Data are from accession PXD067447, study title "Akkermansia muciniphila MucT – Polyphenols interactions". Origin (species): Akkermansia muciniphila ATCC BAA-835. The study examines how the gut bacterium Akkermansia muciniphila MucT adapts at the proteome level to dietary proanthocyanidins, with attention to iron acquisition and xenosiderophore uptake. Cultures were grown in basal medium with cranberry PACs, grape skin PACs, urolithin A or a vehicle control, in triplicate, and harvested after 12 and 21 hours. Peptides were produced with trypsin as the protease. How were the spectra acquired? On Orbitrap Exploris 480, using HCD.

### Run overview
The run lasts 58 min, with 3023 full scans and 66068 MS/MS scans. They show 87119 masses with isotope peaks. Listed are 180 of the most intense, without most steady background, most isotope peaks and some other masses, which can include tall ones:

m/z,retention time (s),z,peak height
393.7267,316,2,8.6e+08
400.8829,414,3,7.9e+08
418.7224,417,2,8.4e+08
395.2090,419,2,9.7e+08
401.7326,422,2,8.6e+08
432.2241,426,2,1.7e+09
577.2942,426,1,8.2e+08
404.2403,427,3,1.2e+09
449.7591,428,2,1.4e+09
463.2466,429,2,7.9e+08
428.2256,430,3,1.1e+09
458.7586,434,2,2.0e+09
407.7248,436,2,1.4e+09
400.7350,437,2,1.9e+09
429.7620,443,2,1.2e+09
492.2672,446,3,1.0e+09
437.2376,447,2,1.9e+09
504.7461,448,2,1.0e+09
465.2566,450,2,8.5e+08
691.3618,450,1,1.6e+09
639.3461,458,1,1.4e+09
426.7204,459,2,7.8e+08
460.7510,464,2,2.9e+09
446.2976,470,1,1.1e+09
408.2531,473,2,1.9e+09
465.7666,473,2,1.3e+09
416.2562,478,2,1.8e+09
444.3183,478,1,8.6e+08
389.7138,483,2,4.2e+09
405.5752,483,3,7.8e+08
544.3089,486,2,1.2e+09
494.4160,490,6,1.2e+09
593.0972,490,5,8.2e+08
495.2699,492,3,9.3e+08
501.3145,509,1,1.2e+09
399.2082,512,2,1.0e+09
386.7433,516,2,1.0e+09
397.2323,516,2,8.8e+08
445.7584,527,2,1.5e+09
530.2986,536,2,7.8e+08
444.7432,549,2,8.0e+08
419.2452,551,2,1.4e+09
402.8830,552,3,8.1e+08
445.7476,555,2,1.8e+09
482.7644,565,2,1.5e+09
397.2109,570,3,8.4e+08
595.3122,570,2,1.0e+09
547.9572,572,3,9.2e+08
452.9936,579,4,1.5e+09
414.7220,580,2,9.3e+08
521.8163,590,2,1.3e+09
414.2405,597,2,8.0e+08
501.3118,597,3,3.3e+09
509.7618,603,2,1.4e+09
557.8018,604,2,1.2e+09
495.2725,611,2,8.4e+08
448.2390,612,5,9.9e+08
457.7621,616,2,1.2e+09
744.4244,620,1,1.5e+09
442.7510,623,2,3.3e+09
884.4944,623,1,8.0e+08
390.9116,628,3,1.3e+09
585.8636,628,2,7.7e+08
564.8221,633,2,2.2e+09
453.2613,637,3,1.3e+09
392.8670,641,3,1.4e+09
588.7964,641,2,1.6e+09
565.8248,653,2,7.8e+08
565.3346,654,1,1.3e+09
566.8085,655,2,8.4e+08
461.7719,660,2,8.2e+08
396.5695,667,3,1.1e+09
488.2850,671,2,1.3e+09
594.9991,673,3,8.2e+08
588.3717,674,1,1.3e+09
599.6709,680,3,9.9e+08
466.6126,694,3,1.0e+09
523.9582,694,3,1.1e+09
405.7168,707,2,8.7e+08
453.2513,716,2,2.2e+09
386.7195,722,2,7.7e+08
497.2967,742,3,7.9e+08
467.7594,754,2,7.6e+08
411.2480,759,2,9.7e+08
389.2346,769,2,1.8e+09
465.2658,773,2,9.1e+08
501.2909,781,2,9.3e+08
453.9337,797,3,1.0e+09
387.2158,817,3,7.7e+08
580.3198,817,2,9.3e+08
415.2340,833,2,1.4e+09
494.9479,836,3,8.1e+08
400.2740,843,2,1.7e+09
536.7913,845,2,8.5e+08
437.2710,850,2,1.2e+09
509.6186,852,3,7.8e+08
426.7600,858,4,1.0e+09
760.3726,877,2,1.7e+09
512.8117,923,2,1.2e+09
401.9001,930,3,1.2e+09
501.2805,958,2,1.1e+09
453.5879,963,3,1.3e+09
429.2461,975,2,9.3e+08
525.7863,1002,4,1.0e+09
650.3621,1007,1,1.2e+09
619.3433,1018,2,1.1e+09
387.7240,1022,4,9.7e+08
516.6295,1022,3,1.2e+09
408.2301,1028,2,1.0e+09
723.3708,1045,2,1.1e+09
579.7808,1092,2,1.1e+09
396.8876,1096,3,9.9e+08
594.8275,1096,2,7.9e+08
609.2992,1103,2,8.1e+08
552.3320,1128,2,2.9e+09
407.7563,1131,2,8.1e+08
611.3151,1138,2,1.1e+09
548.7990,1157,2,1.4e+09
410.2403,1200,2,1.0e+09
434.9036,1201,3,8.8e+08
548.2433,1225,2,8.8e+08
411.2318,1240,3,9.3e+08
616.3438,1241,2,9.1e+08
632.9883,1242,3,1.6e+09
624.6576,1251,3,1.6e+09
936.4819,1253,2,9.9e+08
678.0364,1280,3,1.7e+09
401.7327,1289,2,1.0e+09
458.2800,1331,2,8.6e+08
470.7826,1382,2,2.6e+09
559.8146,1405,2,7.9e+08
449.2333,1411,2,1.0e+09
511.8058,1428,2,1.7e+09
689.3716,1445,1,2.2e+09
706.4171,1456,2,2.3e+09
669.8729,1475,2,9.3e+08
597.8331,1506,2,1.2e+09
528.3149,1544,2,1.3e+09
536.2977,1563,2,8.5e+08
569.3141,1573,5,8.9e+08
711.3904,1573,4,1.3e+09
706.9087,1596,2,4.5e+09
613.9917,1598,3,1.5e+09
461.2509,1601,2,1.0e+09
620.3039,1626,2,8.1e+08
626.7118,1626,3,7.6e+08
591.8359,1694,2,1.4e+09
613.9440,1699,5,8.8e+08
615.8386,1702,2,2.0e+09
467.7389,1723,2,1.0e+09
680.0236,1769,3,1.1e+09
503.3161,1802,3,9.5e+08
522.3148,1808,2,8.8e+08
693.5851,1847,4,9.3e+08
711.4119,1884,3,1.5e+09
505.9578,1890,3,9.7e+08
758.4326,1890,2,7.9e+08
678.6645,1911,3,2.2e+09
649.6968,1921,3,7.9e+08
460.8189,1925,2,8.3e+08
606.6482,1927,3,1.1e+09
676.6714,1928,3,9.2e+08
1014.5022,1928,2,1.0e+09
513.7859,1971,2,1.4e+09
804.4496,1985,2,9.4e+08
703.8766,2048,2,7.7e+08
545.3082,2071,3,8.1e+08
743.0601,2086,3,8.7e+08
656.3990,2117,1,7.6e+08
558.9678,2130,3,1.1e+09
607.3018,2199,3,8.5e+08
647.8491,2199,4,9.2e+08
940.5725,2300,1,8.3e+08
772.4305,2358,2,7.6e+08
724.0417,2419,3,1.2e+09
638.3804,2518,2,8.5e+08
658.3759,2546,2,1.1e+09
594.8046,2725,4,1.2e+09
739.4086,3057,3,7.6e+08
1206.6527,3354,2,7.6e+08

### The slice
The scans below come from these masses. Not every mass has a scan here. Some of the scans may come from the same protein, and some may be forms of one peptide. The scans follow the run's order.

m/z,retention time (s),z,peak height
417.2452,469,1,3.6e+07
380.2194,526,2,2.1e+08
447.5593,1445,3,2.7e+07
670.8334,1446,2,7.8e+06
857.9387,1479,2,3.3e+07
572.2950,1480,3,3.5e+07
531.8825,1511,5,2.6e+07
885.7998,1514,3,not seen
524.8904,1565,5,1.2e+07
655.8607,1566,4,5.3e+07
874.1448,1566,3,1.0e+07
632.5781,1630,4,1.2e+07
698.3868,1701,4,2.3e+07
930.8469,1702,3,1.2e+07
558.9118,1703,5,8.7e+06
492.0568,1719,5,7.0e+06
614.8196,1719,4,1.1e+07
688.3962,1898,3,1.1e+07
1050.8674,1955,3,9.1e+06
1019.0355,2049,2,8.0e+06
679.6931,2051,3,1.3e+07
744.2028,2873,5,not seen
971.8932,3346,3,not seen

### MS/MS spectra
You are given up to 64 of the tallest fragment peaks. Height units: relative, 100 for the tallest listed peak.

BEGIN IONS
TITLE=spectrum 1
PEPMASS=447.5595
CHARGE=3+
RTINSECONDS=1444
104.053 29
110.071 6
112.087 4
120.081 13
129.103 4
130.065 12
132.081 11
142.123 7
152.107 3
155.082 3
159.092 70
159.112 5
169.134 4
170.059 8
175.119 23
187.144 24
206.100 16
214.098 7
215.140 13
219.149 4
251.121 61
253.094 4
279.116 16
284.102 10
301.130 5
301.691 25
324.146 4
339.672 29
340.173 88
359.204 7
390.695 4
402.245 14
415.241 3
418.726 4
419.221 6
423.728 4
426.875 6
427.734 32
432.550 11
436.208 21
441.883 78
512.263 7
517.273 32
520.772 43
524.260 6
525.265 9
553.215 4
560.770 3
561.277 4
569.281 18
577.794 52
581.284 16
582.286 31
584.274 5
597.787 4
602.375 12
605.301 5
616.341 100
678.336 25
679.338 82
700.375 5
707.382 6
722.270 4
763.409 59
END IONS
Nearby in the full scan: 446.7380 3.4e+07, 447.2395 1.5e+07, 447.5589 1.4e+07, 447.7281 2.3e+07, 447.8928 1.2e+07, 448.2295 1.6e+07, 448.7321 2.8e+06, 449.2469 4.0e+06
Fragment matches: 175.119 y1, 602.375 y5, 301.691 y5 2+, 359.204 y6 2+, 427.734 y7 2+, 520.772 y8 2+, 577.794 y9 2+, 301.130 b2, 415.241 y3-NH3, 700.375 y6-NH3, 418.726 y7-H2O 2+, 419.221 y7-NH3 2+, 512.263 y8-NH3 2+, 569.281 y9-NH3 2+, 284.102 b2-NH3, 722.270 b5-NH3, 441.883 parent-NH3 3+, 553.215 int. NWHD, 110.071 immonium H, 112.087 immonium R-NH3, 159.092 immonium W
Proposed peptide: WNWHDGLTRR - very strong, 99%
Probable co-eluting peptide: MFVDNIR [z=2] - 279.116 b2, 402.245 y3, 517.273 y4, 616.341 y5, 763.409 y6

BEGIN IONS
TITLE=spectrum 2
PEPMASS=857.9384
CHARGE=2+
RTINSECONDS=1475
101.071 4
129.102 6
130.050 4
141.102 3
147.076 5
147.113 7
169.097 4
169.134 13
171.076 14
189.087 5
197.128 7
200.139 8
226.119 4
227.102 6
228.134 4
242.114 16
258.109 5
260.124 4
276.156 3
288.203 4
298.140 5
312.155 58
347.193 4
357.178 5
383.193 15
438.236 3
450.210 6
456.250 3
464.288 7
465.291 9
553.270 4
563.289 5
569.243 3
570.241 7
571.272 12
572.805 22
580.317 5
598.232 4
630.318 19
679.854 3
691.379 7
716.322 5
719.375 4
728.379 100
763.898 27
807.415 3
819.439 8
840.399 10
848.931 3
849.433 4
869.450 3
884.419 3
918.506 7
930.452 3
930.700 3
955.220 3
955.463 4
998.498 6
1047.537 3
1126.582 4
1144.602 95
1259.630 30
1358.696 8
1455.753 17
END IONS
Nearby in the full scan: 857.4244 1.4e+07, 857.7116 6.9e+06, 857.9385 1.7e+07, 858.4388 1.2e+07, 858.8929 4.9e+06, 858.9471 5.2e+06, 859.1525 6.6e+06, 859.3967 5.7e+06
Fragment matches: 147.113 y1, 276.156 y2, 347.193 y3, 563.289 y5, 691.379 y6, 819.439 y7, 918.506 y8, 1144.602 y10, 572.805 y10 2+, 1259.630 y11, 630.318 y11 2+, 1358.696 y12, 679.854 y12 2+, 1455.753 y13, 728.379 y13 2+, 763.898 y14 2+, 807.415 y15 2+, 189.087 b2, 260.124 b3, 357.178 b4, 456.250 b5, 571.272 b6, 129.102 y1-H2O, 1126.582 y10-H2O, 719.375 y13-H2O 2+, 171.076 b2-H2O, 242.114 b3-H2O, 438.236 b5-H2O, 848.931 parent-H2O 2+, 849.433 parent-NH3 2+, 141.102 int. AP-CO, 169.097 int. AP, 169.134 int. PV-CO, 197.128 int. PV, 200.139 int. VQ-CO, 227.102 int. PE, 228.134 int. VQ, 312.155 int. PVD, 383.193 int. APVD, 101.071 immonium Q
Proposed peptide: TSAPVDPEVQKLCAEK - very strong, 99%

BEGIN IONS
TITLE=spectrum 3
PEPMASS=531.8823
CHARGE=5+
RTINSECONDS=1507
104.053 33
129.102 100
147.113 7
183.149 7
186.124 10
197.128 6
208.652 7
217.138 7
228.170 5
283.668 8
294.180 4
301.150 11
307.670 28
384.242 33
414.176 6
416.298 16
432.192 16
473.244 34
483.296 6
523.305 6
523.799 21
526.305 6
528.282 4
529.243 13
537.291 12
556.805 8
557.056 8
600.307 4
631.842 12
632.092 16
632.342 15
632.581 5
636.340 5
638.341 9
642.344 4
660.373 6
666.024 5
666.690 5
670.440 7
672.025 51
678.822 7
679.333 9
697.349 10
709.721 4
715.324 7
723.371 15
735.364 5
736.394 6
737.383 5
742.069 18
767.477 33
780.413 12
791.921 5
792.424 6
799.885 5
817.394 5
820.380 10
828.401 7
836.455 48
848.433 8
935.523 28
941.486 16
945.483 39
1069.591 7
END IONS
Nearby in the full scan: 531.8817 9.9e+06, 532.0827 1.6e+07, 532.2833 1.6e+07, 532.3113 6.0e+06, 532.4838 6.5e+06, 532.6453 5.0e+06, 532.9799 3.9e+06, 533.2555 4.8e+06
Fragment matches: 147.113 y1, 416.298 y3, 208.652 y3 2+, 660.373 y5, 848.433 y7, 945.483 y8, 473.244 y8 2+, 537.291 y9 2+, 638.341 y16 3+, 672.025 y17 3+, 709.721 y18 3+, 742.069 y19 3+, 780.413 y20 3+, 432.192 b4, 529.243 b5, 678.822 b12 2+, 735.364 b13 2+, 129.102 y1-H2O, 414.176 b4-H2O, 301.150 int. GKD, 104.053 immonium M
Proposed peptide: MGKDPITC(+71.04)RPADLIKPGMEDLRK - moderate, 70%

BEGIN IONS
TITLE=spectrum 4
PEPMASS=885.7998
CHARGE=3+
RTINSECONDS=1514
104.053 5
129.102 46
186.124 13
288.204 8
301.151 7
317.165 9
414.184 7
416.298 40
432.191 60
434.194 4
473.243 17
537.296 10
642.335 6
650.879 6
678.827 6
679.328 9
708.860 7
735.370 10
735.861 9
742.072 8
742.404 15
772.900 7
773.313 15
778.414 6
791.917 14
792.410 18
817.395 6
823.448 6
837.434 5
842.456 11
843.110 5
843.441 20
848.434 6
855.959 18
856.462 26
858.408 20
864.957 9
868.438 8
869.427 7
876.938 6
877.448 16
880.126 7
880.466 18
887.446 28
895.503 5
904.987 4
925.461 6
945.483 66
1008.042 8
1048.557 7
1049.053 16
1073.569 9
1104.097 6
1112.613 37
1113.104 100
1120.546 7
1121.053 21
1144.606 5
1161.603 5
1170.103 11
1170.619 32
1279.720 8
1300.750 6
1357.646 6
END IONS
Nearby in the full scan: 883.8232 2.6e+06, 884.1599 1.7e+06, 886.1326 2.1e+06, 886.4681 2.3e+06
Fragment matches: 416.298 y3, 848.434 y7, 945.483 y8, 473.243 y8 2+, 1073.569 y9, 537.296 y9 2+, 1112.613 y19 2+, 1170.103 y20 2+, 317.165 b3, 432.191 b4, 642.335 b6, 678.827 b12 2+, 735.370 b13 2+, 791.917 b14 2+, 855.959 b15 2+, 1120.546 b20 2+, 129.102 y1-H2O, 1104.097 y19-NH3 2+, 1161.603 y20-NH3 2+, 414.184 b4-H2O, 880.126 parent-NH3 3+, 301.151 int. GKD, 104.053 immonium M, 679.328 b12 2+ iso1, 856.462 b15 2+ iso1, 880.466 parent-NH3 3+ iso1
Proposed peptide: MGKDPITC(+71.04)RPADLIKPGMEDLRK - very weak, 35%

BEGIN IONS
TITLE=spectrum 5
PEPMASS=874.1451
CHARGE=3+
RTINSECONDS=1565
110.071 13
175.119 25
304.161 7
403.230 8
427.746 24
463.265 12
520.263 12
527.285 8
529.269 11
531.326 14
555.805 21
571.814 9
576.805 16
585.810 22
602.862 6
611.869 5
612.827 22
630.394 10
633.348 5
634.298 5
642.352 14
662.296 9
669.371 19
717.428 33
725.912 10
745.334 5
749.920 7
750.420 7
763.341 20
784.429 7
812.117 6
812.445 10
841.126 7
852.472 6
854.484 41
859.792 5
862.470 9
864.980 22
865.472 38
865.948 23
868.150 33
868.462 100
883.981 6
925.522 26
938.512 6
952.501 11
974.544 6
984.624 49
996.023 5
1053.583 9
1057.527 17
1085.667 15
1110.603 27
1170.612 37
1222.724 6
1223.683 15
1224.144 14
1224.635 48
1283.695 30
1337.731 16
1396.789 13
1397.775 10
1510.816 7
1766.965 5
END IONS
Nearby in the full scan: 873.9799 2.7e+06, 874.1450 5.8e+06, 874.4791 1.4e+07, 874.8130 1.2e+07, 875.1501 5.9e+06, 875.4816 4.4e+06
Fragment matches: 175.119 y1, 304.161 y2, 403.230 y3, 531.326 y4, 630.394 y5, 717.428 y6, 854.484 y7, 427.746 y7 2+, 925.522 y8, 463.265 y8 2+, 1053.583 y9, 1110.603 y10, 555.805 y10 2+, 1224.635 y11, 612.827 y11 2+, 1337.731 y12, 669.371 y12 2+, 725.912 y13 2+, 812.117 y23 3+, 841.126 y24 3+, 1057.527 b11, 529.269 b11 2+, 1170.612 b12, 585.810 b12 2+, 1283.695 b13, 642.352 b13 2+, 1396.789 b14, 1510.816 b15, 784.429 b16 2+, 883.981 b18 2+, 952.501 b19 2+, 996.023 b20 2+, 938.512 y17-NH3 2+, 520.263 b11-H2O 2+, 576.805 b12-H2O 2+, 633.348 b13-H2O 2+, 868.150 parent-H2O 3+, 868.462 parent-NH3 3+, 110.071 immonium H, 812.445 y23 3+ iso1
Proposed peptide: VSGPSGSRDLTIIINGQAHSVKVER - very strong, 99%

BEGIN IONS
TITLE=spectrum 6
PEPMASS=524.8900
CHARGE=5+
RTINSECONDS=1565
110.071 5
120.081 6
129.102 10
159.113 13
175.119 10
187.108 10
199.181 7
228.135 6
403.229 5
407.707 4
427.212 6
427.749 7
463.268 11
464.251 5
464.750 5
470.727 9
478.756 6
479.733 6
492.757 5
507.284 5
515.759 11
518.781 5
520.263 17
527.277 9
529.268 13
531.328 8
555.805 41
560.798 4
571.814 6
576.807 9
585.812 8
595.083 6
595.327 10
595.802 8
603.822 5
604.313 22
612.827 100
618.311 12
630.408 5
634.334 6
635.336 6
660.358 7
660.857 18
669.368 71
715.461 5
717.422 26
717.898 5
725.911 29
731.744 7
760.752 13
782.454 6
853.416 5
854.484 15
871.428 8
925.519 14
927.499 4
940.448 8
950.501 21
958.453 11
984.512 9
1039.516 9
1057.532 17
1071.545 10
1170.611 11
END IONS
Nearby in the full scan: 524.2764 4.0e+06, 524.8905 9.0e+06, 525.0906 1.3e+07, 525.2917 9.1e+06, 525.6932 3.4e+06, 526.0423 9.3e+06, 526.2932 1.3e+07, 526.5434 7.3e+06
Same neutral mass as scan 5, in a different charge state and at about the same time. Recurring here: that scan's y7, y7 2+, y8, y8 2+, y10 2+, y11 2+, y12 2+ and y13 2+.
Fragment matches: 175.119 y1, 403.229 y3, 531.328 y4, 717.422 y6, 854.484 y7, 427.749 y7 2+, 925.519 y8, 463.268 y8 2+, 555.805 y10 2+, 612.827 y11 2+, 669.368 y12 2+, 725.911 y13 2+, 782.454 y14 2+, 731.744 y20 3+, 760.752 y21 3+, 187.108 b2, 1057.532 b11, 529.268 b11 2+, 1170.611 b12, 585.812 b12 2+, 635.336 b19 3+, 518.781 y9-NH3 2+, 603.822 y11-H2O 2+, 604.313 y11-NH3 2+, 660.358 y12-H2O 2+, 660.857 y12-NH3 2+, 1039.516 b11-H2O, 520.263 b11-H2O 2+, 576.807 b12-H2O 2+, 159.113 a2, 228.135 int. IN, 110.071 immonium H
Proposed peptide: VSGPSGSRDLTIIINGQAHSVKVER - very strong, 99%

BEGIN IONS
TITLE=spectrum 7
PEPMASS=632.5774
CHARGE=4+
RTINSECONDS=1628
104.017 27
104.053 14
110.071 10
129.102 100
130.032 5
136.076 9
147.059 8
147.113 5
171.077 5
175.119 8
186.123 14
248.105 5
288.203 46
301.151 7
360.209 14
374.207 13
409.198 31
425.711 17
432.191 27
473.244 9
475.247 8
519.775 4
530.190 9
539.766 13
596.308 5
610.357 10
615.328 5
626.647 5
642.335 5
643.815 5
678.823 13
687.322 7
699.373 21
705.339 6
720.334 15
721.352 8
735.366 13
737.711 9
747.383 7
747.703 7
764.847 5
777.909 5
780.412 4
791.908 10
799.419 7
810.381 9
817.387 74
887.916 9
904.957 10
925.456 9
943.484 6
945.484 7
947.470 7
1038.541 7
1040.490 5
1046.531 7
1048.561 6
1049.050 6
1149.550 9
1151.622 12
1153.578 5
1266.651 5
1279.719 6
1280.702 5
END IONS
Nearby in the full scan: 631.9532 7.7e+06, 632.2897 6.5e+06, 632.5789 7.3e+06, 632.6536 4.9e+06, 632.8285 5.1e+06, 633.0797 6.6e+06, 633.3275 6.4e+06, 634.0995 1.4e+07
Fragment matches: 175.119 y1, 288.203 y2, 720.334 y6, 817.387 y7, 409.198 y7 2+, 945.484 y8, 473.244 y8 2+, 943.484 y16 2+, 1048.561 y18 2+, 699.373 y18 3+, 737.711 y19 3+, 780.412 y20 3+, 799.419 y21 3+, 432.191 b4, 678.823 b12 2+, 735.366 b13 2+, 791.908 b14 2+, 186.123 int. GK, 301.151 int. GKD, 530.190 int. PGMED, 642.335 int. PITC(+71.04)R, 104.053 immonium M
Proposed peptide: MGKDPITC(+71.04)RPADLIKPGMEDLR - moderate, 70%

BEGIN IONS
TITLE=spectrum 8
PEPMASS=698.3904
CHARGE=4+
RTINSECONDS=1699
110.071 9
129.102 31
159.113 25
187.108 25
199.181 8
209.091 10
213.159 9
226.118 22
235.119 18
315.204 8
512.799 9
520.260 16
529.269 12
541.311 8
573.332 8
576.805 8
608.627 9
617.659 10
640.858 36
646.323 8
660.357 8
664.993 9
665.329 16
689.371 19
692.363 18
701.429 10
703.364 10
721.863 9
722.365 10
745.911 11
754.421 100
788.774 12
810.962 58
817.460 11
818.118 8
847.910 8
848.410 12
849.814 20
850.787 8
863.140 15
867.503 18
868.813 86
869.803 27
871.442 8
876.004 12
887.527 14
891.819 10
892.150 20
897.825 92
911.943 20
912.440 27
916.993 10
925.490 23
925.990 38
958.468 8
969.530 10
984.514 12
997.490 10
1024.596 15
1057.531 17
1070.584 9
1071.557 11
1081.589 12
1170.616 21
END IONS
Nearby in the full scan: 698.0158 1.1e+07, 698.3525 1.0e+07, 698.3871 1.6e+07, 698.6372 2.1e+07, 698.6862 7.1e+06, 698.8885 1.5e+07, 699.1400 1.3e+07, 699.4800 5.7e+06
Relative to scan 6, this peptide measures about 170.12 Da heavier. The peaks in common include that scan's b2, b11, b11 2+ and b12. Moved by the same mass, divided by the ion's charge: scan 6's y6 to 887.527 (y8 here), y7 to 1024.596 (y9 here), y7 2+ to 512.799 (y9 2+ here), y10 2+ to 640.858 (y12 2+ here), y12 2+ to 754.421 (y14 2+ here).
Fragment matches: 573.332 y5, 701.429 y6, 887.527 y8, 1024.596 y9, 512.799 y9 2+, 640.858 y12 2+, 754.421 y14 2+, 810.962 y15 2+, 867.503 y16 2+, 817.460 y23 3+, 849.814 y24 3+, 868.813 y25 3+, 897.825 y26 3+, 187.108 b2, 1057.531 b11, 529.269 b11 2+, 1170.616 b12, 689.371 y13-NH3 2+, 745.911 y14-NH3 2+, 226.118 b3-H2O, 520.260 b11-H2O 2+, 576.805 b12-H2O 2+, 159.113 a2, 315.204 int. SVK, 110.071 immonium H
Proposed peptide: VSGPSGSRDLTIIINGQAHSVKVERIG - strong, 90%

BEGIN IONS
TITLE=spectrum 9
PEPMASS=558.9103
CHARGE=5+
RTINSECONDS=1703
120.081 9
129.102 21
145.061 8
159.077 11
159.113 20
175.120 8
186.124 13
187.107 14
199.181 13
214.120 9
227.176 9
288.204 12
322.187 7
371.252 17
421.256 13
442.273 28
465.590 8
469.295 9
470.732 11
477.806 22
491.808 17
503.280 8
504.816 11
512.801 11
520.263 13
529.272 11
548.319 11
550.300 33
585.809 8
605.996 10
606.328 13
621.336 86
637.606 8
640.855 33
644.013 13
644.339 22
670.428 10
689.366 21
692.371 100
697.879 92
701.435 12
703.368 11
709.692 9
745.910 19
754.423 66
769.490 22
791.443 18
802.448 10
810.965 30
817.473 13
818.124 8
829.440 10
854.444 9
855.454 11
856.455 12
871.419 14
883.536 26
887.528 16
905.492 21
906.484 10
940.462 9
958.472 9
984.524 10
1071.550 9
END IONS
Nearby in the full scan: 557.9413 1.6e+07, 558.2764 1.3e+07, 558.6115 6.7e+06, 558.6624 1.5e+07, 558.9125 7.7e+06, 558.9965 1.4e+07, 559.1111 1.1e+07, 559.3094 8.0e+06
Same neutral mass as scan 8, in a different charge state and at about the same time. The peaks in common include that scan's b2, b11 2+, y6, y8, y9 2+, y12 2+, y14 2+ and y15 2+.
Fragment matches: 701.435 y6, 887.528 y8, 512.801 y9 2+, 548.319 y10 2+, 640.855 y12 2+, 697.879 y13 2+, 465.590 y13 3+, 754.423 y14 2+, 503.280 y14 3+, 810.965 y15 2+, 187.107 b2, 529.272 b11 2+, 585.809 b12 2+, 689.366 y13-NH3 2+, 745.910 y14-NH3 2+, 802.448 y15-NH3 2+, 520.263 b11-H2O 2+, 159.113 a2
Proposed peptide: VSGPSGSRDLTIIINGQAHSVKVERIG - strong, 90%
Probable co-eluting peptide: KKGVLSGVNVAAEVFR [z=3] - 175.120 y1, 322.187 y2, 421.256 y3, 550.300 y4, 621.336 y5, 670.428 b7, 692.371 y6, 769.490 b8, 791.443 y7, 883.536 b9, 905.492 y8

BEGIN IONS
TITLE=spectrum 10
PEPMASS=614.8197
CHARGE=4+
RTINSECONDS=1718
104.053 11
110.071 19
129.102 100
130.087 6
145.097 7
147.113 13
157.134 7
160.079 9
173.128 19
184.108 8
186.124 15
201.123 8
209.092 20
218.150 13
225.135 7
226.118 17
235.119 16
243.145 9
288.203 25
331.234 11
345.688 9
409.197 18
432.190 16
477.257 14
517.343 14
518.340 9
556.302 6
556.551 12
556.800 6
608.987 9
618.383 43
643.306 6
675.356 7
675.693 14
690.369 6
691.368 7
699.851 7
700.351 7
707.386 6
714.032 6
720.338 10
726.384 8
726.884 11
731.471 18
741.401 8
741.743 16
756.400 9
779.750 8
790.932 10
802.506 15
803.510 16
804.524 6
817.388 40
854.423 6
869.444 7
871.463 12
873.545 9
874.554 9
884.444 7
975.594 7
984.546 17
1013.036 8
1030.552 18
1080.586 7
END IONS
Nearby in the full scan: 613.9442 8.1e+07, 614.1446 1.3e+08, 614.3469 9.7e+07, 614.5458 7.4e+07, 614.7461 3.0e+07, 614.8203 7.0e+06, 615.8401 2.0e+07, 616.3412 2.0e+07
Fragment matches: 288.203 y2, 720.338 y6, 817.388 y7, 409.197 y7 2+, 1013.036 y18 2+, 675.693 y18 3+, 714.032 y19 3+, 432.190 b4, 643.306 b12 2+, 699.851 b13 2+, 756.400 b14 2+, 104.053 immonium M, 700.351 b13 2+ iso1
Proposed peptide: MGKDPITCRPADLIKPGMEDLR - strong, 90%
Probable co-eluting peptide: NKPHVNVGTIGHVDHGKTSLTAAITSVLAK [z=5] - 147.113 y1, 218.150 y2, 243.145 b2, 331.234 y3, 477.257 b4, 618.383 y6, 690.369 b6, 731.471 y7, 802.506 y8, 873.545 y9

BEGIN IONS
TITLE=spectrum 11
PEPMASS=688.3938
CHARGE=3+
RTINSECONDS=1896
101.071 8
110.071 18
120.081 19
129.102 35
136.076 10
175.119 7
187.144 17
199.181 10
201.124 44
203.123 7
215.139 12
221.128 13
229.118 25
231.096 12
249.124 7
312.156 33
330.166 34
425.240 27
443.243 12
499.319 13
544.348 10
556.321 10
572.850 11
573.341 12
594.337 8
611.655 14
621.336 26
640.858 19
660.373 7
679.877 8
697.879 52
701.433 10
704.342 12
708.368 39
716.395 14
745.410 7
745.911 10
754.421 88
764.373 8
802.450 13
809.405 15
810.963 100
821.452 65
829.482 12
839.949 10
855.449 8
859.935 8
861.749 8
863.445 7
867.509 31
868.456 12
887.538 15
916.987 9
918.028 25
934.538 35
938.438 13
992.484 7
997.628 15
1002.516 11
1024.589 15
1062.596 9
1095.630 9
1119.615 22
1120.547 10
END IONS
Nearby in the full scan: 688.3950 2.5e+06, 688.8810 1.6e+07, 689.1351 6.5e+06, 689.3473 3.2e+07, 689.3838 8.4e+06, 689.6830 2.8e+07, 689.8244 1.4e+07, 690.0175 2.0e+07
Against scan 9, this peptide measures about 727.36 Da lighter. Recurring here: scan 9's y6, y8, y12 2+, y13 2+, y14 2+ and y15 2+.
Fragment matches: 573.341 y5, 701.433 y6, 887.538 y8, 1024.589 y9, 1095.630 y10, 640.858 y12 2+, 697.879 y13 2+, 754.421 y14 2+, 810.963 y15 2+, 867.509 y16 2+, 918.028 y17 2+, 229.118 b2, 330.166 b3, 745.911 b14 2+, 745.410 y14-H2O 2+, 802.450 y15-NH3 2+, 312.156 b3-H2O, 425.240 b4-H2O, 201.124 a2, 187.144 int. LT-CO, 215.139 int. LT, 101.071 immonium Q, 110.071 immonium H
Proposed peptide: DLTIIINGQAHSVKVERIG - very strong, 99%
Probable co-eluting peptide: YFRPAEVEQLLGDPTKAK [z=3] - 544.348 y5, 716.395 y7, 764.373 b6, 829.482 y8, 863.445 b7, 992.484 b8, 1120.547 b9

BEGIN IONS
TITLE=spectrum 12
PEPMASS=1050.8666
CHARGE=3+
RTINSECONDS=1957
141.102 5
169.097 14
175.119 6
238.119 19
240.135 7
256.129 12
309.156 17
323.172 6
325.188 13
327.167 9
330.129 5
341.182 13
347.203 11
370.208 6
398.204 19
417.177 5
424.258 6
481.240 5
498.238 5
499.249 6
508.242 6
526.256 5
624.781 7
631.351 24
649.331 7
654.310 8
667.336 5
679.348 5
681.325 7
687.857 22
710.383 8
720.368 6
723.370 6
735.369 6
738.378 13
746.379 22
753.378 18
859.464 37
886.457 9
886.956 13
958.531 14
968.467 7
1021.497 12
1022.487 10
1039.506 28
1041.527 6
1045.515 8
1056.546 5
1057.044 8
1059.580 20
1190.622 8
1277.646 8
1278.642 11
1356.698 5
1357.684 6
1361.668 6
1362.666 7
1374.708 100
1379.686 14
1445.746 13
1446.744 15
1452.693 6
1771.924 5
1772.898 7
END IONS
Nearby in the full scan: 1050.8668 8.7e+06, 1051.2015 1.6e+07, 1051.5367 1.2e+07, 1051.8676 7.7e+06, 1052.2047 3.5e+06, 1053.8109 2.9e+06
Fragment matches: 175.119 y1, 347.203 y3, 631.351 y6, 746.379 y7, 859.464 y8, 958.531 y9, 1059.580 y10, 1190.622 y11, 1277.646 y12, 1374.708 y13, 687.857 y13 2+, 1445.746 y14, 723.370 y14 2+, 1771.924 y18, 886.457 y18 2+, 1056.546 y22 2+, 1446.744 y30 2+, 330.129 b3, 526.256 b5, 654.310 b6, 753.378 b7, 968.467 b9, 1039.506 b10, 1278.642 b13, 1379.686 b14, 1356.698 y13-H2O, 1357.684 y13-NH3, 679.348 y13-NH3 2+, 508.242 b5-H2O, 735.369 b7-H2O, 1021.497 b10-H2O, 1022.487 b10-NH3, 1361.668 b14-H2O, 1362.666 b14-NH3, 141.102 int. AP-CO, 169.097 int. AP, 238.119 int. PAS-H2O, 240.135 int. APA, 256.129 int. PAS, 325.188 int. PVQ, 327.167 int. PASA, 341.182 int. TAPA, 398.204 int. PASAA, 417.177 int. PSMT, 424.258 int. PVQV, 886.956 y18 2+ iso1, 1057.044 y22 2+ iso1
Proposed peptide: EEAPVQVNTAPAATPASAAPSMTVIDNGITAR - very strong, 99%

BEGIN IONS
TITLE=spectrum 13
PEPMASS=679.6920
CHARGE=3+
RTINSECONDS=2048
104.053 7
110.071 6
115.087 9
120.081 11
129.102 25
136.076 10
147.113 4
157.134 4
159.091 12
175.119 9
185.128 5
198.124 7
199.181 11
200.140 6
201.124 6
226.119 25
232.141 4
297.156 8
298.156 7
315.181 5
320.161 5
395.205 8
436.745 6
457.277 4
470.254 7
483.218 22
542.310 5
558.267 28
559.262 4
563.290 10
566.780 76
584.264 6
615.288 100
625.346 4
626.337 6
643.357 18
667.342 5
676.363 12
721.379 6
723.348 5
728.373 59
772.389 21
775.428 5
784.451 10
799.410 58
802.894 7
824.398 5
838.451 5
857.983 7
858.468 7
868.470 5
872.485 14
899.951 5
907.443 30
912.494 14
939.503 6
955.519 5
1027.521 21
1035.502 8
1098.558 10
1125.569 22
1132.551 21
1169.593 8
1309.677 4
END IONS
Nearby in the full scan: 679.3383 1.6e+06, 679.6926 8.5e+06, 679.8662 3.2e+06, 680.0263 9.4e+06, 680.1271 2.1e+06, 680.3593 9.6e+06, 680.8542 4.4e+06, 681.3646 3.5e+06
Fragment matches: 175.119 y1, 232.141 y2, 395.205 y3, 558.267 y4, 615.288 y5, 728.373 y6, 799.410 y7, 912.494 y8, 1027.521 y9, 1098.558 y10, 1169.593 y11, 315.181 b2, 542.310 b4, 643.357 b5, 868.470 b7, 939.503 b8, 470.254 b8 2+, 1125.569 b10, 563.290 b10 2+, 1309.677 b12, 298.156 b2-NH3, 625.346 b5-H2O, 626.337 b5-NH3, 157.134 int. IA-CO, 185.128 int. IA, 198.124 int. PQ-CO, 226.119 int. PQ, 297.156 int. PQA, 457.277 int. KNIT, 483.218 int. PQAAD, 136.076 immonium Y, 159.091 immonium W
Proposed peptide: WKNITPQAADIALGYYGR - very strong, 99%

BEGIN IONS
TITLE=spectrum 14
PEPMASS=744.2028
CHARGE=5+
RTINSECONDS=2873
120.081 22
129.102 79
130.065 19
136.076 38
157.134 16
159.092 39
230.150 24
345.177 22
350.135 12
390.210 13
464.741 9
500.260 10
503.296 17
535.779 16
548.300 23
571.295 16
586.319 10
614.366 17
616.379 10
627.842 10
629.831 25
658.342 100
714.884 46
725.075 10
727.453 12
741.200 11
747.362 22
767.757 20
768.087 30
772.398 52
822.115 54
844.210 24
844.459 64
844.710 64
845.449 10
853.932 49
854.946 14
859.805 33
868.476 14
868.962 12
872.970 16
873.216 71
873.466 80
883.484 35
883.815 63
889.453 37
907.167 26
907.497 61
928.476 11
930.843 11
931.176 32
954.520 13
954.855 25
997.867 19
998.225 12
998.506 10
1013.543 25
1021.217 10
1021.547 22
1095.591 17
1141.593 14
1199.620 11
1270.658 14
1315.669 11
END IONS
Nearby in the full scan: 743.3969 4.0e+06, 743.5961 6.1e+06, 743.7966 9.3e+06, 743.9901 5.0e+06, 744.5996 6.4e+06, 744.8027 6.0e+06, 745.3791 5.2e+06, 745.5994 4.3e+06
Fragment matches: none made
Proposed peptide: no reliable match
Some peaks fit a peptide that may have been co-isolated: KSVWILGGDGWAYDIGYGGLDHILASGR [z=4] - 390.210 y4, 503.296 y5, 614.366 b5, 616.379 y6, 727.453 b6, 1013.543 b10, 1095.591 y11, 1199.620 b11, 1270.658 b12, 1315.669 y13

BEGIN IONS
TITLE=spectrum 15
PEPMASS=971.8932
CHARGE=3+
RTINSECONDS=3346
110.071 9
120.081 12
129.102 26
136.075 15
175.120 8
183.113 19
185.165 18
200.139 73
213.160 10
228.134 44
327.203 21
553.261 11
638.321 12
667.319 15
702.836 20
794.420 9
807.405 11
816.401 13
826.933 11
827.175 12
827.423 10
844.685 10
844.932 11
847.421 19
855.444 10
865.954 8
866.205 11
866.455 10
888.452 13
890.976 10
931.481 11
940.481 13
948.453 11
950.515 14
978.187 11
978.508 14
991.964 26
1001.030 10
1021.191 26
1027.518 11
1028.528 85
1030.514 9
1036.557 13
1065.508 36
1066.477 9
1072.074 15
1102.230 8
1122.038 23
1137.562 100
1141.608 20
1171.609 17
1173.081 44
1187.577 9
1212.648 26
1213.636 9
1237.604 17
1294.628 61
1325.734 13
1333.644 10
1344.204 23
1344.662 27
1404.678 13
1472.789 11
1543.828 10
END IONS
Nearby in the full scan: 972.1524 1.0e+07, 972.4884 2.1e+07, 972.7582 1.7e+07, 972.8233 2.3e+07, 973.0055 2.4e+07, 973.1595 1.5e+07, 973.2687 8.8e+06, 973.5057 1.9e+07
Fragment matches: none made
Proposed peptide: no reliable match
Some peaks fit a peptide that may have been co-isolated: QVPGSGLKFTDSDVEAIAATGAEVAFLALPHGVAASYAR [z=4] - 175.120 y1, 228.134 b2, 794.420 y8, 1028.528 y10, 1141.608 y11, 1212.648 y12, 1325.734 y13, 1543.828 y15

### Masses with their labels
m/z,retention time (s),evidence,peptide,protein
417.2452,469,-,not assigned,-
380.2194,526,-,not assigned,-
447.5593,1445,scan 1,WNWHDGLTRR,Glycosyl transferase family 8 (B2UQ54)
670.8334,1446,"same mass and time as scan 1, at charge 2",WNWHDGLTRR,Glycosyl transferase family 8 (B2UQ54)
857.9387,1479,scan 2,TSAPVDPEVQKLCAEK,Methylmalonyl-CoA carboxytransferase (B2UP73)
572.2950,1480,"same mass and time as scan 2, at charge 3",TSAPVDPEVQKLCAEK,Methylmalonyl-CoA carboxytransferase (B2UP73)
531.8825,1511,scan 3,MGKDPITC(+71.04)RPADLIKPGMEDLRK (uncertain),"Methylmalonyl-CoA carboxytransferase (B2UP73), if the peptide is right"
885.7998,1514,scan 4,MGKDPITC(+71.04)RPADLIKPGMEDLRK (only a guess),"Methylmalonyl-CoA carboxytransferase (B2UP73), if the peptide is right"
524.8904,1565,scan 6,VSGPSGSRDLTIIINGQAHSVKVER,Methylmalonyl-CoA carboxytransferase (B2UP73)
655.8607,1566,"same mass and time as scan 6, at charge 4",VSGPSGSRDLTIIINGQAHSVKVER,Methylmalonyl-CoA carboxytransferase (B2UP73)
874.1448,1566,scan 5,VSGPSGSRDLTIIINGQAHSVKVER,Methylmalonyl-CoA carboxytransferase (B2UP73)
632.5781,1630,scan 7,MGKDPITC(+71.04)RPADLIKPGMEDLR (uncertain),"Methylmalonyl-CoA carboxytransferase (B2UP73), if the peptide is right"
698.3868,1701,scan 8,VSGPSGSRDLTIIINGQAHSVKVERIG,Methylmalonyl-CoA carboxytransferase (B2UP73)
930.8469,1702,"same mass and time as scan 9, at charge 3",VSGPSGSRDLTIIINGQAHSVKVERIG,Methylmalonyl-CoA carboxytransferase (B2UP73)
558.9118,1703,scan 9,VSGPSGSRDLTIIINGQAHSVKVERIG,Methylmalonyl-CoA carboxytransferase (B2UP73)
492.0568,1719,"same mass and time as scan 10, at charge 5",MGKDPITCRPADLIKPGMEDLR,Methylmalonyl-CoA carboxytransferase (B2UP73)
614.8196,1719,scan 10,MGKDPITCRPADLIKPGMEDLR,Methylmalonyl-CoA carboxytransferase (B2UP73)
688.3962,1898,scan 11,DLTIIINGQAHSVKVERIG,Methylmalonyl-CoA carboxytransferase (B2UP73)
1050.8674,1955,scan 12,EEAPVQVNTAPAATPASAAPSMTVIDNGITAR,Methylmalonyl-CoA carboxytransferase (B2UP73)
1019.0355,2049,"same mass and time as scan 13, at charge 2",WKNITPQAADIALGYYGR,Methylmalonyl-CoA carboxytransferase (B2UP73)
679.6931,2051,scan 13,WKNITPQAADIALGYYGR,Methylmalonyl-CoA carboxytransferase (B2UP73)
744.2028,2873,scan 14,not assigned,-
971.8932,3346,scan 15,not assigned,-

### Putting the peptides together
- Scans 2, 5, 6, 8, 9, 10, 11, 12 and 13: 7 peptides of Methylmalonyl-CoA carboxytransferase (Amuc_2034, B2UP73). These scans cover residues 358-413 and 449-507 of its 507 residues. Scans 3, 4 and 7 may belong here too.